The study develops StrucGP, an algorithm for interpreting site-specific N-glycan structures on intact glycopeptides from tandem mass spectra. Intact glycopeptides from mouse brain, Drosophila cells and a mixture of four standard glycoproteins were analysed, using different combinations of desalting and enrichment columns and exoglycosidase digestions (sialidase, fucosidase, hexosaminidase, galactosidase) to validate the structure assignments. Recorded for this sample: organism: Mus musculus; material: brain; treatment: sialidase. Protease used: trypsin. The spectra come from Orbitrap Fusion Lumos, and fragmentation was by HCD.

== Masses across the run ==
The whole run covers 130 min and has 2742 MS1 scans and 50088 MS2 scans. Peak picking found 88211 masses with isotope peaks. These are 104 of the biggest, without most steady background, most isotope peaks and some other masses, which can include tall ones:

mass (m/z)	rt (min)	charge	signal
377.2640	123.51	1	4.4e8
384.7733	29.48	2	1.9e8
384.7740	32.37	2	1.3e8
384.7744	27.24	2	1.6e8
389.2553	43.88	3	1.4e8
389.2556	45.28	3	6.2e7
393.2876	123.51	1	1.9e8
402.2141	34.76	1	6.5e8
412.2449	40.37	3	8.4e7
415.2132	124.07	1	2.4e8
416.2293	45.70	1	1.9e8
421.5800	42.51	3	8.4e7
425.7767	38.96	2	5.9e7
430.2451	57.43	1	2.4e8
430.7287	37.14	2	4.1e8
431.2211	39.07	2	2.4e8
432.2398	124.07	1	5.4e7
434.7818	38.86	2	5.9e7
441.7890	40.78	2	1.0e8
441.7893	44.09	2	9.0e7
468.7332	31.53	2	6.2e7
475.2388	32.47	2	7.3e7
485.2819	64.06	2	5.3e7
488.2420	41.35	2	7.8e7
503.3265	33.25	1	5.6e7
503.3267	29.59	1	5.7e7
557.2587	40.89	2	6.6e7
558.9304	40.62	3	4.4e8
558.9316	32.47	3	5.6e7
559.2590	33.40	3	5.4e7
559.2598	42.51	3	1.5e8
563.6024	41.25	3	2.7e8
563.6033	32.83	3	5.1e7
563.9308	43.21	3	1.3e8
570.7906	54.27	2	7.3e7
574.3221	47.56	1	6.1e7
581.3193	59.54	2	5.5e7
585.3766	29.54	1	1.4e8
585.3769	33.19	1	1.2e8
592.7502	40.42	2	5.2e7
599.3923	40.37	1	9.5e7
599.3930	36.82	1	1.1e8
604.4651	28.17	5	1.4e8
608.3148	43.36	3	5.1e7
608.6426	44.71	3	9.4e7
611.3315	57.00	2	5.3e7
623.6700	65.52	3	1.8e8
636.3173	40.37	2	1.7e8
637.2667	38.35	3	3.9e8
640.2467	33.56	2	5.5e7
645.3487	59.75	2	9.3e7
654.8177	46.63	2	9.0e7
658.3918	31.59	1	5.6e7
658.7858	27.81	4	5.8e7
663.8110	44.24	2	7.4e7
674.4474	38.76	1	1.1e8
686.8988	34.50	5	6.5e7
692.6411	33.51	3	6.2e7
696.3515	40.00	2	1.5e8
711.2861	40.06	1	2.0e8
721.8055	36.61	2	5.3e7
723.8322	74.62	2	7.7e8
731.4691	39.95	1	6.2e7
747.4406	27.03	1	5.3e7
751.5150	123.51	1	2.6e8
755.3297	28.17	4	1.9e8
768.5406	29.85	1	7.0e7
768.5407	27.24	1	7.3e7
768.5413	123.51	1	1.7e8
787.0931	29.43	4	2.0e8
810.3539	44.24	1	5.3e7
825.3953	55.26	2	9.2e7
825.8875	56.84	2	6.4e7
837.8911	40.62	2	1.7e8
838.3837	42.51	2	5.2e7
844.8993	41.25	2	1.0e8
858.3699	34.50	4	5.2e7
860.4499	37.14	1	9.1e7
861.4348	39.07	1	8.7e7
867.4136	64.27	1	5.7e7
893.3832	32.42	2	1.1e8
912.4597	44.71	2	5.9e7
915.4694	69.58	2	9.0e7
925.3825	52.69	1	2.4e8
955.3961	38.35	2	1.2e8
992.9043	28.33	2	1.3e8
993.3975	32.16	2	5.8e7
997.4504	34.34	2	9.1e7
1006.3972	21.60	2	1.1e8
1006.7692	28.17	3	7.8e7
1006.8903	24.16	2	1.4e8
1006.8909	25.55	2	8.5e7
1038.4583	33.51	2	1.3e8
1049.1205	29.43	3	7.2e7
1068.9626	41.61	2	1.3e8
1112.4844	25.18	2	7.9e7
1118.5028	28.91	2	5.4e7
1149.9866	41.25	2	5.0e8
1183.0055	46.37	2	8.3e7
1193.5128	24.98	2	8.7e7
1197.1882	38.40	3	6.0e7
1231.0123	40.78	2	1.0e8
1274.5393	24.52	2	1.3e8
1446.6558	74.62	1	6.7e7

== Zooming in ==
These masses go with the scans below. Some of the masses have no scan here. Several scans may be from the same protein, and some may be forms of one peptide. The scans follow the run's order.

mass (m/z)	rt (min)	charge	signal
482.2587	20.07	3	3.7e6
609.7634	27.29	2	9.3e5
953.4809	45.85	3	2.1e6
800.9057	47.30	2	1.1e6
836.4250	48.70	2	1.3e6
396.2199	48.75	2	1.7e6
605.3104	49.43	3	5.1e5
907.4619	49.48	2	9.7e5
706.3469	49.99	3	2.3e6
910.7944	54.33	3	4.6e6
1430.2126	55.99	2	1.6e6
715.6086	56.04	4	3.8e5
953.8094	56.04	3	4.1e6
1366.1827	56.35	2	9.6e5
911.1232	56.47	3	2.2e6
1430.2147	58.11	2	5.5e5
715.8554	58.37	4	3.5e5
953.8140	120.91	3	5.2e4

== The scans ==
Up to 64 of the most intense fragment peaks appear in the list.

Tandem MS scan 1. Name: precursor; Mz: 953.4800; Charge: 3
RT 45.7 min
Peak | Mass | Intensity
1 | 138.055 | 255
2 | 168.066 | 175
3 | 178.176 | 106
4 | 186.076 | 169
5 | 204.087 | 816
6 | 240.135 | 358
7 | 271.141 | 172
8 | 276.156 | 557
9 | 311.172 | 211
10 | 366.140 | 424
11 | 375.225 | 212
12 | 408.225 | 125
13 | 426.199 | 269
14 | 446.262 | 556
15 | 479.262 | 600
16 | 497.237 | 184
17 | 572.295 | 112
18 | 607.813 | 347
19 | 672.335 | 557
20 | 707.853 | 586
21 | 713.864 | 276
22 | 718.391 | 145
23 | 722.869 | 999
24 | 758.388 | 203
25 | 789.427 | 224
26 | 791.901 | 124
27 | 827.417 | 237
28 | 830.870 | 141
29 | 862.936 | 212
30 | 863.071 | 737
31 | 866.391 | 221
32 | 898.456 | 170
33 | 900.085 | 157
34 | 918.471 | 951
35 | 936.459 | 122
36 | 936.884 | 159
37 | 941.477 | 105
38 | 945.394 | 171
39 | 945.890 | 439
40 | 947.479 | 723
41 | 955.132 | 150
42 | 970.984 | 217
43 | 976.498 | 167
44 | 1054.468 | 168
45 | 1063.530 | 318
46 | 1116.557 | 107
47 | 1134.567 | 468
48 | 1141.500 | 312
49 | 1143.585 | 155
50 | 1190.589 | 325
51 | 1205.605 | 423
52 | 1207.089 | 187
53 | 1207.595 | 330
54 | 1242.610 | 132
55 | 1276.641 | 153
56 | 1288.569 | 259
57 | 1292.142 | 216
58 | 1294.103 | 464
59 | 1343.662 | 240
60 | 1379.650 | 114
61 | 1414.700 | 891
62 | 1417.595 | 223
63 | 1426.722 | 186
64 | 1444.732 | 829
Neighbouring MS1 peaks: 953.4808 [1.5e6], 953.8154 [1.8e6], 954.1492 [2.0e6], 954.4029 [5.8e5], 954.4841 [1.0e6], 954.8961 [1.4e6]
Potential peptides:
1. APAPAAPAAAEPQAEAPAAAASSEQSVAVKE, favoured
2. PAAPAAPAAAEPQAEAPAAAASSEQSVAVKE, outside chance
Two adjacent residues could be the other way round.
Interpreted peaks for the leading candidate:
240.14	b_3
276.16	y_2
311.17	internal APAA
375.23	y_3
408.23	b_5
426.20	internal AEPQ
446.26	y_4
479.26	b_6
497.24	internal PQAEA
713.86	y_15-18^2
718.39	b_9
722.87	y_15^2
758.39	y_16^2
789.43	b_10
918.47	b_11
947.48	precursor-18^3
970.98	y_20^2
976.50	y_9
1063.53	y_10
1116.56	y_11-18
1134.57	y_11
1143.59	b_13
1190.59	y_25^2
1205.61	y_12
1276.64	y_13
1343.66	b_15
1414.70	b_16
1426.72	y_15-18
1444.73	y_15
Apparently also in the isolation window: SC[Carbamidomethyl]SGVEFSTSGSSNTDTGK (2+, m/z 954.40): y_9 866.39, y_11 1054.47, y_12 1141.50, y_13 1288.57

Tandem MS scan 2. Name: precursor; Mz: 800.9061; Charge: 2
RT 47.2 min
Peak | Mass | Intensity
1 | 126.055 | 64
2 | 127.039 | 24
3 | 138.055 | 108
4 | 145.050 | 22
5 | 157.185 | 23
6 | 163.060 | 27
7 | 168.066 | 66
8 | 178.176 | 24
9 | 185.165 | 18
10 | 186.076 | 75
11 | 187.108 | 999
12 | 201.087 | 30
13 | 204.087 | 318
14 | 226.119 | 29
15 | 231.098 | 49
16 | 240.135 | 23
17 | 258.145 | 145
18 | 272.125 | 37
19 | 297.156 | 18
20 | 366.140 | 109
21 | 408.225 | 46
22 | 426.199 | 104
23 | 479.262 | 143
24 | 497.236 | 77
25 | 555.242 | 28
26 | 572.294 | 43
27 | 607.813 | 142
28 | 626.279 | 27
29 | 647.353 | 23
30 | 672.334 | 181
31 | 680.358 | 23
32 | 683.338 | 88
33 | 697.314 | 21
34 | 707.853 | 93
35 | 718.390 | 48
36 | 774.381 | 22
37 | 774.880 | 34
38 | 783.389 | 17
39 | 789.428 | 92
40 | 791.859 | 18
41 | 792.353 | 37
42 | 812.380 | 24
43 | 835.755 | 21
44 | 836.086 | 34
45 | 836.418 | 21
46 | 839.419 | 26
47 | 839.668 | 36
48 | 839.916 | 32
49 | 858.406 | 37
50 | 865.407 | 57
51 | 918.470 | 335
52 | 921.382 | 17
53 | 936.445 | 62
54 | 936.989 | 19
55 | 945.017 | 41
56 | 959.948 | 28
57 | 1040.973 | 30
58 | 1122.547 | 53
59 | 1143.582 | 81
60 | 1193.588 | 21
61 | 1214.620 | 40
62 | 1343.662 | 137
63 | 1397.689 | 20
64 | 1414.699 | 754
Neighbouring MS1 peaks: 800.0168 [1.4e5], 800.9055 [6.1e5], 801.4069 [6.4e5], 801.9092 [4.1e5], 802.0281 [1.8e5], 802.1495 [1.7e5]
Potential peptides:
1. APAPAAPAAAEPQAEAPA, secure
Interpreted peaks:
187.11	y_2
201.09	internal AE
226.12	internal PQ
240.14	b_3
258.15	y_3
272.13	internal AAE
297.16	internal PQA
408.23	b_5
426.20	internal AEPQ
479.26	b_6
497.24	internal PQAEA
647.35	b_8
683.34	y_7
718.39	b_9
789.43	b_10
812.38	y_8
865.41	y_9-18
918.47	b_11
936.45	y_10-18
1122.55	y_12
1143.58	b_13
1193.59	y_13
1214.62	b_14
1343.66	b_15
1414.70	b_16

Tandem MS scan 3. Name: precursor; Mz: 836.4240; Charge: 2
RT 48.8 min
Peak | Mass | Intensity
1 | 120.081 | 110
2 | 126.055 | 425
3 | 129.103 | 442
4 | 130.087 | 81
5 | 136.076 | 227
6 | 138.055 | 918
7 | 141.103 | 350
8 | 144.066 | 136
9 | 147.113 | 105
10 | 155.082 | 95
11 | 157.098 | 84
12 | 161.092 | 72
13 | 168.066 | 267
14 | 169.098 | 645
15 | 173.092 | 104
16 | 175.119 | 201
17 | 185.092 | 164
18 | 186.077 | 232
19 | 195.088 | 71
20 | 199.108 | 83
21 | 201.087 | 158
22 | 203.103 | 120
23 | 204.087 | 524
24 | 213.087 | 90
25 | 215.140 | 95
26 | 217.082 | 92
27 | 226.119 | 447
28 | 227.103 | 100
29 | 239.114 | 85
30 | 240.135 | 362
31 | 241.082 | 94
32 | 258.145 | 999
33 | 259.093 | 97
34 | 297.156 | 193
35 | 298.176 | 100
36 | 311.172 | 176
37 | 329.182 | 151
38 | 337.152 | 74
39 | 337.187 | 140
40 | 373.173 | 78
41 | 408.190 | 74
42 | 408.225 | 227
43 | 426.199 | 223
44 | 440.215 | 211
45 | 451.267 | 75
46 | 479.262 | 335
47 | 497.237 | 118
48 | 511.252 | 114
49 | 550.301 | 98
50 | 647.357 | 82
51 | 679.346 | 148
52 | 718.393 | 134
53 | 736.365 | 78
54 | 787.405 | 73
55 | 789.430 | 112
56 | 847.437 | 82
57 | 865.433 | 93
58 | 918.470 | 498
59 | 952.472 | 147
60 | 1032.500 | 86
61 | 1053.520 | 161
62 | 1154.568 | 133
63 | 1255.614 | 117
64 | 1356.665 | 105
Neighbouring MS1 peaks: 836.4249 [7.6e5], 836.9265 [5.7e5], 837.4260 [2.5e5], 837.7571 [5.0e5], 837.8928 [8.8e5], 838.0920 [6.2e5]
Relative to scan 2, this peptide measures about 71.04 Da heavier. Recurring here: that scan's b_3, b_5, b_6, b_8, b_9, b_10 and b_11. Moved by the same mass: scan 2's y_2 to 258.15 (y_3 here), y_3 to 329.18 (y_4 here).
Potential peptides:
1. APAPAAPAAAEPQAEAPAA, secure
Interpreted peaks:
141.10	a_2
161.09	y_2
169.10	b_2
240.14	b_3
258.15	y_3
297.16	internal PQA
311.17	y_4-18
329.18	y_4
337.19	b_4
408.23	b_5
426.20	internal AEPQ
440.22	y_5-18
451.27	a_6
479.26	b_6
497.24	internal PQAEA
511.25	y_6-18
647.36	b_8
718.39	b_9
736.37	y_8-18
789.43	b_10
918.47	b_11

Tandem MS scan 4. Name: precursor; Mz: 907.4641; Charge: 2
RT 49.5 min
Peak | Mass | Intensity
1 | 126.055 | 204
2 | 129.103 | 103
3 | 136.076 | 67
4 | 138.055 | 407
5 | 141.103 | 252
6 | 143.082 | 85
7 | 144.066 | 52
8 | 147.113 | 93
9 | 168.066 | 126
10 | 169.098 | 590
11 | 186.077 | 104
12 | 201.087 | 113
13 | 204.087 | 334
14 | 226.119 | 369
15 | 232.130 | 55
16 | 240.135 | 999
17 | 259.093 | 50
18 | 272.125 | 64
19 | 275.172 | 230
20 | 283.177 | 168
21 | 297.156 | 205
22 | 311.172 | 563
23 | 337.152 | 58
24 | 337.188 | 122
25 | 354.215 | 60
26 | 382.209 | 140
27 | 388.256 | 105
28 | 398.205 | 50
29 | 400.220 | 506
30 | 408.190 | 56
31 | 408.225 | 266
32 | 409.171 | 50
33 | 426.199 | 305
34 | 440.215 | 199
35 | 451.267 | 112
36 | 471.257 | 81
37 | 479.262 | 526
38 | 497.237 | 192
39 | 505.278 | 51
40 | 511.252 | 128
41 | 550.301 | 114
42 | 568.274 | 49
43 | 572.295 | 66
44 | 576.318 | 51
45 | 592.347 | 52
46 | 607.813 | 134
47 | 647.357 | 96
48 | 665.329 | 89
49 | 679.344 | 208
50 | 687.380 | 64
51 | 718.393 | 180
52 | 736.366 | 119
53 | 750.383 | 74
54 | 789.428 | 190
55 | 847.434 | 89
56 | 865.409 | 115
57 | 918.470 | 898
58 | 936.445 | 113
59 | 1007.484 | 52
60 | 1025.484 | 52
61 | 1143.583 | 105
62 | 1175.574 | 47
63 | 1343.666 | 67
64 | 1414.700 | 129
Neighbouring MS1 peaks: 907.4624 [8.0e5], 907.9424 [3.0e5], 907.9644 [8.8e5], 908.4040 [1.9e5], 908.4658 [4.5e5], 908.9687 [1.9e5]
Against scan 3, the neutral mass is about 142.08 Da heavier. Recurring here: scan 3's b_3, b_4, b_5, b_6, b_8, b_9, b_10 and b_11. Shifted by that mass: scan 3's y_3 to 400.22 (y_5 here), y_4 to 471.26 (y_6 here).
Potential peptides:
1. APAPAAPAAAEPQAEAPAAAA, secure
Interpreted peaks:
141.10	a_2
143.08	y_2-18
169.10	b_2
201.09	internal AE
226.12	internal PQ
232.13	y_3
240.14	b_3
272.13	internal AAE
297.16	internal PQA
311.17	internal APAA
337.19	b_4
400.22	y_5
408.23	b_5
426.20	internal AEPQ
440.22	internal PAAAE
451.27	a_6
471.26	y_6
479.26	b_6
497.24	internal PQAEA
505.28	internal PAPAAP
576.32	b_7
647.36	b_8
718.39	b_9
789.43	b_10
918.47	b_11
1007.48	y_11-18
1025.48	y_11
1143.58	b_13
1343.67	b_15
1414.70	b_16

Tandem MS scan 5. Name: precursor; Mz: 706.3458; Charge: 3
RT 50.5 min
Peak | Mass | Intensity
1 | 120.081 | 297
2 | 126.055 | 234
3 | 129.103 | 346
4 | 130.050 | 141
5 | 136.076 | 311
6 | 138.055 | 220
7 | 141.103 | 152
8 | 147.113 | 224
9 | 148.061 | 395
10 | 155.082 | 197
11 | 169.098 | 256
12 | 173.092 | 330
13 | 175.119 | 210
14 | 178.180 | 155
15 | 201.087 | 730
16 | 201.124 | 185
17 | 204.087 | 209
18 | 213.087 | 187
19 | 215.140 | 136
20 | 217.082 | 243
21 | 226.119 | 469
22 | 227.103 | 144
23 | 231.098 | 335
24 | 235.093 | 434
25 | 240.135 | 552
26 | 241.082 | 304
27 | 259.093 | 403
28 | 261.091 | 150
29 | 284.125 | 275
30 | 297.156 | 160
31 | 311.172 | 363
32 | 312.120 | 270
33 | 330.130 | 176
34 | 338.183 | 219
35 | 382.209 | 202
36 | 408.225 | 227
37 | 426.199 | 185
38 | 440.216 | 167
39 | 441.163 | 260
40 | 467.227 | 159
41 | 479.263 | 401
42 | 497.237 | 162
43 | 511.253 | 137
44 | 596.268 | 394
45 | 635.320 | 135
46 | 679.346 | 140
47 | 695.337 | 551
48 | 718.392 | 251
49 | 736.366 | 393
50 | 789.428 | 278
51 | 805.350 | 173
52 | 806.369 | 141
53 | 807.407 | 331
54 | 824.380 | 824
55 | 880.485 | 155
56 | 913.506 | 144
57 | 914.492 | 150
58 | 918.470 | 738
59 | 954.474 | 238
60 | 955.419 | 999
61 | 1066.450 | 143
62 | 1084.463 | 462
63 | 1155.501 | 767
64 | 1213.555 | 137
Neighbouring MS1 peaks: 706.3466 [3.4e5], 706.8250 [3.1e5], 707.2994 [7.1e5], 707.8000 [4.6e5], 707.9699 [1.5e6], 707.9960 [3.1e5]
Against scan 4, this peptide measures about 303.10 Da heavier. Shared peaks include scan 4's b_2, b_3, b_5, b_6, b_9, b_10 and b_11.
Potential peptides:
1. APAPAAPAAAEPQAEAPAAAASSE, probable
Interpreted peaks:
130.05	y_1-18
141.10	a_2
148.06	y_1
169.10	b_2
217.08	y_2-18
235.09	y_2
240.14	b_3
297.16	internal PQA
311.17	internal APAA
382.21	internal PAAAA
408.23	b_5
426.20	internal AEPQ
440.22	internal PAAAE
479.26	b_6
497.24	internal PQAEA
718.39	b_9
789.43	b_10
918.47	b_11

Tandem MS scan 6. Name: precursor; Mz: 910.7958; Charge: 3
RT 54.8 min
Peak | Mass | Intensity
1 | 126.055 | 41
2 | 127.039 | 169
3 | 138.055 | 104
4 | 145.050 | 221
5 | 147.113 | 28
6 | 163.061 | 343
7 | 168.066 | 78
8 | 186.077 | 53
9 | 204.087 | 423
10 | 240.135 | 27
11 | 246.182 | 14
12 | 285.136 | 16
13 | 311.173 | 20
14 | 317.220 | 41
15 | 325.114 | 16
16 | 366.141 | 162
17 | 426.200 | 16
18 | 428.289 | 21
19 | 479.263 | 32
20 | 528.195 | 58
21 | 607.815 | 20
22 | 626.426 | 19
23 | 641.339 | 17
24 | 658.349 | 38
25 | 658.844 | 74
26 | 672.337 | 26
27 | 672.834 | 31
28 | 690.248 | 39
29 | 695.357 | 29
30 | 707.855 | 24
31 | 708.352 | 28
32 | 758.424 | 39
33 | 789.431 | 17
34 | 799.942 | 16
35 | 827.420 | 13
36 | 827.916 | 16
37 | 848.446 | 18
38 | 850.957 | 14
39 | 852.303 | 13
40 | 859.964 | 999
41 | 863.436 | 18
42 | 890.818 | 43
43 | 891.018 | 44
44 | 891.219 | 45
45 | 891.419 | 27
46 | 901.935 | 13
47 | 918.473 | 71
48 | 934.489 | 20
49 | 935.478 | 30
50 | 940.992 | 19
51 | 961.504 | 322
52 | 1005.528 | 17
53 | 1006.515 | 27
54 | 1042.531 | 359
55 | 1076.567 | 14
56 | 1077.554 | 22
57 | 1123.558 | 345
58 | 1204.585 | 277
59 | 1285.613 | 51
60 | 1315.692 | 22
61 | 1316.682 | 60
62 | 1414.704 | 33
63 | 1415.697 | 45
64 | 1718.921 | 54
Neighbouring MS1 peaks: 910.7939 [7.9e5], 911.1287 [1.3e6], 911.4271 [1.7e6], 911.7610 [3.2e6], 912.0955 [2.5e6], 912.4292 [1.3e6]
Relative to scan 5, this peptide measures about 613.35 Da heavier. Shared peaks include that scan's b_3, b_6, b_10 and b_11. Moved by the same mass: that scan's y_2 to 848.45 (y_8 here).
Potential peptides:
1. APAPAAPAAAEPQAEAPAAAASSEQ[Deamidated]SVAVK, favoured
Interpreted peaks:
147.11	y_1
240.14	b_3
246.18	y_2
317.22	y_3
479.26	b_6
658.84	y_14^2
789.43	b_10
848.45	y_8
918.47	b_11
935.48	y_9
1006.52	y_10
1042.53	y_22^2
1077.55	y_11
1316.68	y_14
1414.70	b_16
1415.70	b_16 M+1

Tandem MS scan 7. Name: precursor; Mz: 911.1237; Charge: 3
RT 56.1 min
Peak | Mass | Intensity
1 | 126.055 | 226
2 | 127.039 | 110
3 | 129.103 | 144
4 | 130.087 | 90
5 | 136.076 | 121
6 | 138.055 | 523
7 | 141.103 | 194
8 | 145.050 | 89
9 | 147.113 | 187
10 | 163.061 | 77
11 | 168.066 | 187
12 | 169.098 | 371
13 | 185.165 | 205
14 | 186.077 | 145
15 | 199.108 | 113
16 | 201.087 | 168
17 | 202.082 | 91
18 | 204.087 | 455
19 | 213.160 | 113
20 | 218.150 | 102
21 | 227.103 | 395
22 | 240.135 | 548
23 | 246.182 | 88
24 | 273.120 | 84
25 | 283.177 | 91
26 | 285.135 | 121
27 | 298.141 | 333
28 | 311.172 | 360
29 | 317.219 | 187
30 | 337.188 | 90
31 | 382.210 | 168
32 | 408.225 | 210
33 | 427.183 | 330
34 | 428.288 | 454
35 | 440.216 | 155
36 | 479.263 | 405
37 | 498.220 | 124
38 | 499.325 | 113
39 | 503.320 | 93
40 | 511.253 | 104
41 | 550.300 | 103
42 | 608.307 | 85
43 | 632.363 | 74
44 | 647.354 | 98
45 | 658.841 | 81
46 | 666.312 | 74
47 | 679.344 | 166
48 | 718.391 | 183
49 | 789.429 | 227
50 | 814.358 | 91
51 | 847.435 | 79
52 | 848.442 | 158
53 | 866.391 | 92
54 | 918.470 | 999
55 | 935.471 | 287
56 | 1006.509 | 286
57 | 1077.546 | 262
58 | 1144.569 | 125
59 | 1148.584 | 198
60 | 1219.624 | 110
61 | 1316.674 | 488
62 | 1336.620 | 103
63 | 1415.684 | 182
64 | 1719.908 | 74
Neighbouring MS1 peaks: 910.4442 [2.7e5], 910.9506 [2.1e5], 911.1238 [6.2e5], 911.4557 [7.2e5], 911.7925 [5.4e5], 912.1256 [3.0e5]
Relative to scan 5, this peptide measures about 614.33 Da heavier. The peaks in common include that scan's b_2, b_3, b_5, b_6, b_9, b_10 and b_11.
Potential peptides:
1. APAPAAPAAAEPQ[Deamidated]AEAPAAAASSEQ[Deamidated]SVAVK, probable
Interpreted peaks:
129.10	y_1-18
130.09	y_1-17
141.10	a_2
147.11	y_1
169.10	b_2
199.11	internal EP-28
201.09	internal AE
227.10	internal EP
240.14	b_3
246.18	y_2
298.14	internal AEP
311.17	internal APAA
317.22	y_3
337.19	b_4
382.21	internal PAAAA
408.23	b_5
427.18	internal AEPQ[Deamidated]
440.22	internal PAAAE
479.26	b_6
498.22	internal PQ[Deamidated]AEA
503.32	y_5
632.36	y_6
647.35	b_8
658.84	y_14^2
718.39	b_9
789.43	b_10
848.44	y_8
918.47	b_11
935.47	y_9
1006.51	y_10
1077.55	y_11
1144.57	b_13
1148.58	y_12
1219.62	y_13
1316.67	y_14
1415.68	b_16

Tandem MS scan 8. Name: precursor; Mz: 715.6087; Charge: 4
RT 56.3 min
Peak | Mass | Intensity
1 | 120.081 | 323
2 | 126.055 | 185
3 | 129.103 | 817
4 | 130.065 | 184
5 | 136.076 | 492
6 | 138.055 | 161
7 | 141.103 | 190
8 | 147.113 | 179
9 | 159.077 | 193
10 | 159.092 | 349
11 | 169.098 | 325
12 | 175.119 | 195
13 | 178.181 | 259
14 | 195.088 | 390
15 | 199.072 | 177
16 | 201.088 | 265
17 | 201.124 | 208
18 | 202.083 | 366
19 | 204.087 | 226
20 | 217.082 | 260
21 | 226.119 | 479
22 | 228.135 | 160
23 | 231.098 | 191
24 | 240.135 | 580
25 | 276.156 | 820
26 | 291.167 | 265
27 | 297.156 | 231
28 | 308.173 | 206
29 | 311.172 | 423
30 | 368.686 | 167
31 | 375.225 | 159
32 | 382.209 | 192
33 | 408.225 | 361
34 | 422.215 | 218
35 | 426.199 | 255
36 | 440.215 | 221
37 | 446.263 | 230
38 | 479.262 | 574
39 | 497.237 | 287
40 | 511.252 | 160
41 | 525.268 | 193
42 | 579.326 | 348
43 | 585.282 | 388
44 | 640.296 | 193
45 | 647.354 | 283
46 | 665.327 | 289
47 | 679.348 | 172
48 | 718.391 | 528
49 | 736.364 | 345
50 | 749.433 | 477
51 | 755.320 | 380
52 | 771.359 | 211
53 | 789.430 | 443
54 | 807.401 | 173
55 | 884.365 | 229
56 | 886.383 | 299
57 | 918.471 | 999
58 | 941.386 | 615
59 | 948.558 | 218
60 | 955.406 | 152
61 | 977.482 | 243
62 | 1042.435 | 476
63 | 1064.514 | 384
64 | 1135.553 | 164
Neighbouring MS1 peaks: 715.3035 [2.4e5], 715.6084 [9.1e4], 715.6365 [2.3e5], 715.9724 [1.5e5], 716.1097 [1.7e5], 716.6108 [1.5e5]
Compared with scan 7, the neutral mass is about 128.06 Da heavier. Shared peaks include scan 7's b_2, b_3, b_5, b_6, b_8, b_9, b_10 and b_11.
Potential peptides:
1. APAPAAPAAAEPQAEAPAAAASSEQ[Deamidated]SVAVKE, favoured
Interpreted peaks:
141.10	a_2
169.10	b_2
240.14	b_3
276.16	y_2
297.16	internal PQA
308.17	y_6-17^2
311.17	internal APAA
375.23	y_3
382.21	internal PAAAA
408.23	b_5
426.20	internal AEPQ
440.22	internal PAAAE
446.26	y_4
479.26	b_6
497.24	internal PQAEA
647.35	b_8
718.39	b_9
789.43	b_10
918.47	b_11
977.48	y_9
1064.51	y_10
1135.55	y_11

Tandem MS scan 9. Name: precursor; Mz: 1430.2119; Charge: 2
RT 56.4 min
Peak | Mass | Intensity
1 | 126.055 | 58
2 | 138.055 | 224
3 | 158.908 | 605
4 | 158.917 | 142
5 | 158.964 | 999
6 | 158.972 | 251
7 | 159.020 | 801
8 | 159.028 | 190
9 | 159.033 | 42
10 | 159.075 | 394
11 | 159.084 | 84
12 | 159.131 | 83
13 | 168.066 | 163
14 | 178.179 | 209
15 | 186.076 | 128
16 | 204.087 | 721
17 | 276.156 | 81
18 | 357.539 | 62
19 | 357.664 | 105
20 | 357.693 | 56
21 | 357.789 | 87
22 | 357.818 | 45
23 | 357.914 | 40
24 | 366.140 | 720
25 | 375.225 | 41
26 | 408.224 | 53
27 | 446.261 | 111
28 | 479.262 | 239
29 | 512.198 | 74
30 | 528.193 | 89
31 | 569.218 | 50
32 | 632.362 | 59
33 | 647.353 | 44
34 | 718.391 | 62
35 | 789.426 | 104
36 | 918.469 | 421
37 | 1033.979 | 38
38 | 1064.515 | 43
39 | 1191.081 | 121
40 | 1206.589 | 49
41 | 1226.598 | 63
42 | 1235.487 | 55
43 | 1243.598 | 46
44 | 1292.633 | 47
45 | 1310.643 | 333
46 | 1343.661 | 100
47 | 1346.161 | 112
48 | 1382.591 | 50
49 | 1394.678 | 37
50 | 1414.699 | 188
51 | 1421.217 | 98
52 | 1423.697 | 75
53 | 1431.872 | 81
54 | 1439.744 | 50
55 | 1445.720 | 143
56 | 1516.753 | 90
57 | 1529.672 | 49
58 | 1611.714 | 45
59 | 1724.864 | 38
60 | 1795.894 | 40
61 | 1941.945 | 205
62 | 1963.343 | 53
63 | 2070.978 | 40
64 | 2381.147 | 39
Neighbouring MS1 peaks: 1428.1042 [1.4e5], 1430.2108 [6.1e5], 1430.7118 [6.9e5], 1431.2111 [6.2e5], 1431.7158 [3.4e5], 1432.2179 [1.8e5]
Relative to scan 7, the neutral mass is about 128.06 Da heavier. Recurring here: scan 7's b_5, b_6, b_8, b_9, b_10 and b_11.
Potential peptides:
1. APAPAAPAAAEPQAEAPAAAASSEQ[Deamidated]SVAVKE, probable
Interpreted peaks:
276.16	y_2
375.23	y_3
408.22	b_5
446.26	y_4
479.26	b_6
632.36	y_6
647.35	b_8
718.39	b_9
789.43	b_10
918.47	b_11
1064.52	y_10
1191.08	y_25^2
1206.59	y_12
1226.60	y_26^2
1310.64	y_28^2
1343.66	b_15
1346.16	y_29^2
1394.68	y_30^2
1414.70	b_16
1445.72	y_15
1516.75	y_16
1724.86	b_20
1795.89	b_21
1941.95	y_20
2070.98	y_21
2381.15	y_25

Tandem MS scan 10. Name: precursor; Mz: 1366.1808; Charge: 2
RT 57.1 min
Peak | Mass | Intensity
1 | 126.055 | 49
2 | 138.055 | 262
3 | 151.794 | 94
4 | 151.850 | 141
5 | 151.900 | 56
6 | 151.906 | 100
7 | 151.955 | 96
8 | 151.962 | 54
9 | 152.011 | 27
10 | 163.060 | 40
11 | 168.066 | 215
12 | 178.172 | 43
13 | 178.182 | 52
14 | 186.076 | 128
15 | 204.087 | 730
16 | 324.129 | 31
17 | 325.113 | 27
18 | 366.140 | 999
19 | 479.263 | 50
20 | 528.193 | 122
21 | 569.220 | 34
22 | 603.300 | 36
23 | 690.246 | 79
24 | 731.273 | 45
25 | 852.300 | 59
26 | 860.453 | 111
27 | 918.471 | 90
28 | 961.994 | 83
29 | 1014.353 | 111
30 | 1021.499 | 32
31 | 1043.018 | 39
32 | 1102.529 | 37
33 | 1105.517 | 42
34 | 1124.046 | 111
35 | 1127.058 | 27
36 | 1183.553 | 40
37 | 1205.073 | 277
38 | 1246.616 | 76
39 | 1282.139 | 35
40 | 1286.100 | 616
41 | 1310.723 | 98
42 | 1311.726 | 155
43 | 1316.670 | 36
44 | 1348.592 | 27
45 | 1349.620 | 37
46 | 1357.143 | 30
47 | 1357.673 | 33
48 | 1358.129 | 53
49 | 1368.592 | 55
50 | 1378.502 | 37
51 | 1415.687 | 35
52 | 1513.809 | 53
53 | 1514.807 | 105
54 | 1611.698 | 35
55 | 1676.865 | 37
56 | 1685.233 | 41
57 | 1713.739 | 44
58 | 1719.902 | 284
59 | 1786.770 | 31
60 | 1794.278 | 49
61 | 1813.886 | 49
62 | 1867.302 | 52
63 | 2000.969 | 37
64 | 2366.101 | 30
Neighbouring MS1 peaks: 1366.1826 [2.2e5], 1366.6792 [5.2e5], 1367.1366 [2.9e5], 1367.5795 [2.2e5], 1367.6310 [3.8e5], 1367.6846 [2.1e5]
Potential peptides: no peptide assigned

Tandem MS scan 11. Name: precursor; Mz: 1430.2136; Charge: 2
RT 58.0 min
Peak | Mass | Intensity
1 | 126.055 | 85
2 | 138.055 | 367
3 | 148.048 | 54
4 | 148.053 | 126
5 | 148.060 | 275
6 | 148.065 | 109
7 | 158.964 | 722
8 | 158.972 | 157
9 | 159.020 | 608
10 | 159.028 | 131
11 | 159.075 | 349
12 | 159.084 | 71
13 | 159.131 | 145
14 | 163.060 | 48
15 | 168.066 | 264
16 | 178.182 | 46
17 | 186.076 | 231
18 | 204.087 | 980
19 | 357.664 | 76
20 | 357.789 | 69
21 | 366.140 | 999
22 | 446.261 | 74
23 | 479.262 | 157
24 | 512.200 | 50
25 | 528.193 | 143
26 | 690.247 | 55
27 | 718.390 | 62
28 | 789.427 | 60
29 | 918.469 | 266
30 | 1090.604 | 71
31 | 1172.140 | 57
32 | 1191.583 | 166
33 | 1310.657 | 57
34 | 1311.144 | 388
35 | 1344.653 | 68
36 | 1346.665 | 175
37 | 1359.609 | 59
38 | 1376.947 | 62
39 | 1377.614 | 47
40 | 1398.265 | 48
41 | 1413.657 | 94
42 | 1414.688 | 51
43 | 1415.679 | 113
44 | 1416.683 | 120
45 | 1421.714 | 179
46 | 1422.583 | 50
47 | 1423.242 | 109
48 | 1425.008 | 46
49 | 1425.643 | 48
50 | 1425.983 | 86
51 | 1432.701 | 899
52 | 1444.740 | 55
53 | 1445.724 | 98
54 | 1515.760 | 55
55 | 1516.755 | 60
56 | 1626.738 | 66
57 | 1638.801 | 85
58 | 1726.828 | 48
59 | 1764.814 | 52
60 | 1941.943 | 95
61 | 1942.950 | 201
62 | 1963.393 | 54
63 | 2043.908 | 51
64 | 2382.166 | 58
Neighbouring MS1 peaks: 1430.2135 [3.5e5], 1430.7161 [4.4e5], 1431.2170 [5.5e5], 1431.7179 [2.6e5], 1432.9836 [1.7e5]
The same precursor as scan 9, but 2 min later. A modification may sit on another residue here, which would move the fragments between the two sites. Shared peaks include that scan's b_6, b_9, b_10, b_11, y_4, y_20 and y_28^2.
Potential peptides:
1. APAPAAPAAAEPQ[Deamidated]AEAPAAAASSEQSVAVKE, favoured
Interpreted peaks:
148.06	y_1
446.26	y_4
479.26	b_6
718.39	b_9
789.43	b_10
918.47	b_11
1310.66	y_28^2
1344.65	b_15
1415.68	b_16
1416.68	b_16 M+1
1421.71	precursor-17^2
1444.74	y_15
1515.76	y_16
1516.76	y_16 M+1
1941.94	y_20
1942.95	y_20 M+1

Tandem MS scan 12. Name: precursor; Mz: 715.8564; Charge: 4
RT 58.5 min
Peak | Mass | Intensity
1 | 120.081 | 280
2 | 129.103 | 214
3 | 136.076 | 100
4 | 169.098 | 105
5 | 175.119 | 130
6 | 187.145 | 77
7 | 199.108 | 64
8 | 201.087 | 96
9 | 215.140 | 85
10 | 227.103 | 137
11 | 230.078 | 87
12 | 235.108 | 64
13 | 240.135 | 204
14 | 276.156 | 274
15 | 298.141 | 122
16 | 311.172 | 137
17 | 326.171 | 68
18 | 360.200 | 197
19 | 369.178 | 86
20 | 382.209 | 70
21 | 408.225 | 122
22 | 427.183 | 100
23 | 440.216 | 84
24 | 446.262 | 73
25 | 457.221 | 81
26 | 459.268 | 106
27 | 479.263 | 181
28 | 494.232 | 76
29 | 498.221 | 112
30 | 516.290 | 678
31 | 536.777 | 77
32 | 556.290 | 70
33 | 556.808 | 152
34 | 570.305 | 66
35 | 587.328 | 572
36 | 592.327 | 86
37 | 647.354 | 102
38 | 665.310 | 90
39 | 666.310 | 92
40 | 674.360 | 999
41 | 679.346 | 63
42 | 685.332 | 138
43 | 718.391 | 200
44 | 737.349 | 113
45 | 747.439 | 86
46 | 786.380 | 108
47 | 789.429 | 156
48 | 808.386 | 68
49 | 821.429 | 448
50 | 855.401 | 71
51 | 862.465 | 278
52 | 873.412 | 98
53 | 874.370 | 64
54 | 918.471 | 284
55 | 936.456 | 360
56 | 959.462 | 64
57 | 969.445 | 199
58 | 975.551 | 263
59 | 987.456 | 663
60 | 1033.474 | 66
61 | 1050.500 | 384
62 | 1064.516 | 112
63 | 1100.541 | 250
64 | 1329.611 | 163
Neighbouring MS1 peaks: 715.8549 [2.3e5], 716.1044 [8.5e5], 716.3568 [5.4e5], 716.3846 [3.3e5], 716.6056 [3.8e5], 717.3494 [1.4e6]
Potential peptides:
1. APAPAAPAAAEPQAEAPAAAASSEQ[Deamidated]SVAVKE picked at isotope +1, uncertain
2. APAPAAPAAAEPQ[Deamidated]AEAPAAAASSEQ[Deamidated]SVAVKE, outside chance
The 1 Da shift has two readings: isotope or deamidation.
Interpreted peaks for the leading candidate:
169.10	b_2
240.14	b_3
276.16	y_2
408.23	b_5
446.26	y_4
479.26	b_6
647.35	b_8
718.39	b_9
789.43	b_10
918.47	b_11
1064.52	y_10

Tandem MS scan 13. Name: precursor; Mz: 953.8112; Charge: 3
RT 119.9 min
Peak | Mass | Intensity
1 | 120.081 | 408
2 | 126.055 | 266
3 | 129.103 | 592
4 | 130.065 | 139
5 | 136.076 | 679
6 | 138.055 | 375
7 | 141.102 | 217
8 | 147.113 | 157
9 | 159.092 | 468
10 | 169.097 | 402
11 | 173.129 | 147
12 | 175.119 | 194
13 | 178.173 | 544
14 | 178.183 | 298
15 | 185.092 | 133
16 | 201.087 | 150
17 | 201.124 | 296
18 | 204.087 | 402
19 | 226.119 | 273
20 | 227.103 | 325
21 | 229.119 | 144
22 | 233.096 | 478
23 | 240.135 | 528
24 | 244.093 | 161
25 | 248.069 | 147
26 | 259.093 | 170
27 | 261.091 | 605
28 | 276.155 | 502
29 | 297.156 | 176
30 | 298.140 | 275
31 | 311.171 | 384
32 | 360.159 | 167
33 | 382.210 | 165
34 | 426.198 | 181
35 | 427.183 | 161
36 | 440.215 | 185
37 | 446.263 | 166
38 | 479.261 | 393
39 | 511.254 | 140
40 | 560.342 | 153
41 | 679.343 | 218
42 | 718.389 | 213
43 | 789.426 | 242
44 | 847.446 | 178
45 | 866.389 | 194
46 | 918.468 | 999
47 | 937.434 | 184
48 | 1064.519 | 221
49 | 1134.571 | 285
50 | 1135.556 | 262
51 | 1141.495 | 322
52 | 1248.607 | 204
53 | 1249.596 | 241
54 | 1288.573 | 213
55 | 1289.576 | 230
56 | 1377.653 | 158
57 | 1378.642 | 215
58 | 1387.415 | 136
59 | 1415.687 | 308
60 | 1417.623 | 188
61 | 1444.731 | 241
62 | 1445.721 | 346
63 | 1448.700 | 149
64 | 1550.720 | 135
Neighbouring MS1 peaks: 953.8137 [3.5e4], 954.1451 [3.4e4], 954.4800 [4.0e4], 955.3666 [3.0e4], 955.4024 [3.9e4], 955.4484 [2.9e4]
Same neutral mass as scan 9, in a different charge state, but 64 min later. Shared peaks include scan 9's b_6, b_9, b_10, b_11, y_2, y_4, y_10 and y_15.
Potential peptides:
1. APAPAAPAAAEPQAEAPAAAASSEQ[Deamidated]SVAVKE, uncertain
2. APAPAAPAAAEPQ[Deamidated]AEAPAAAASSEQSVAVKE, outside chance
3. APAPAAPAAAEPQAEAPAAAASSEQSVAVKE picked at isotope +1, outside chance
Interpreted peaks for the leading candidate:
141.10	a_2
169.10	b_2
240.14	b_3
276.16	y_2
297.16	internal PQA
298.14	internal AEP
311.17	internal APAA
382.21	internal PAAAA
426.20	internal AEPQ
440.22	internal PAAAE
446.26	y_4
479.26	b_6
718.39	b_9
789.43	b_10
918.47	b_11
1064.52	y_10
1135.56	y_11
1445.72	y_15

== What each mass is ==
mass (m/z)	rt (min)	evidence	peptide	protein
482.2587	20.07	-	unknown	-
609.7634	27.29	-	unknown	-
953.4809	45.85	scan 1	APAPAAPAAAEPQAEAPAAAASSEQSVAVKE (uncertain)	Basp1, if the peptide is right
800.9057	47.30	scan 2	APAPAAPAAAEPQAEAPA	Basp1
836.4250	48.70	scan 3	APAPAAPAAAEPQAEAPAA	Basp1
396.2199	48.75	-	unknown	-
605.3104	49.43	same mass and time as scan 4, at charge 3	APAPAAPAAAEPQAEAPAAAA	Basp1
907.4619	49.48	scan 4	APAPAAPAAAEPQAEAPAAAA	Basp1
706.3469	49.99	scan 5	APAPAAPAAAEPQAEAPAAAASSE	Basp1
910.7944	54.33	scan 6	APAPAAPAAAEPQAEAPAAAASSEQ[Deamidated]SVAVK (uncertain)	Basp1, if the peptide is right
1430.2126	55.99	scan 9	APAPAAPAAAEPQAEAPAAAASSEQ[Deamidated]SVAVKE	Basp1
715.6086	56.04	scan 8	APAPAAPAAAEPQAEAPAAAASSEQ[Deamidated]SVAVKE (uncertain)	Basp1, if the peptide is right
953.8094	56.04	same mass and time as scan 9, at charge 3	APAPAAPAAAEPQAEAPAAAASSEQ[Deamidated]SVAVKE	Basp1
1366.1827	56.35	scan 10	unknown	-
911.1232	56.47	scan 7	APAPAAPAAAEPQ[Deamidated]AEAPAAAASSEQ[Deamidated]SVAVK	Basp1
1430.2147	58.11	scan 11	APAPAAPAAAEPQ[Deamidated]AEAPAAAASSEQSVAVKE (uncertain)	Basp1, if the peptide is right
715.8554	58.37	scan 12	APAPAAPAAAEPQAEAPAAAASSEQ[Deamidated]SVAVKE picked at isotope +1 (uncertain)	Basp1, if the peptide is right
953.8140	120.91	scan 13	APAPAAPAAAEPQAEAPAAAASSEQ[Deamidated]SVAVKE (uncertain)	Basp1, if the peptide is right

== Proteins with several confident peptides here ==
- Scans 2, 3, 4, 5, 7 and 9: 6 peptides of Brain acid soluble protein 1 (Basp1, Q91XV3). These scans cover residues 196-226 of its 226 residues. Scans 1, 6, 8, 11, 12 and 13 may belong here too.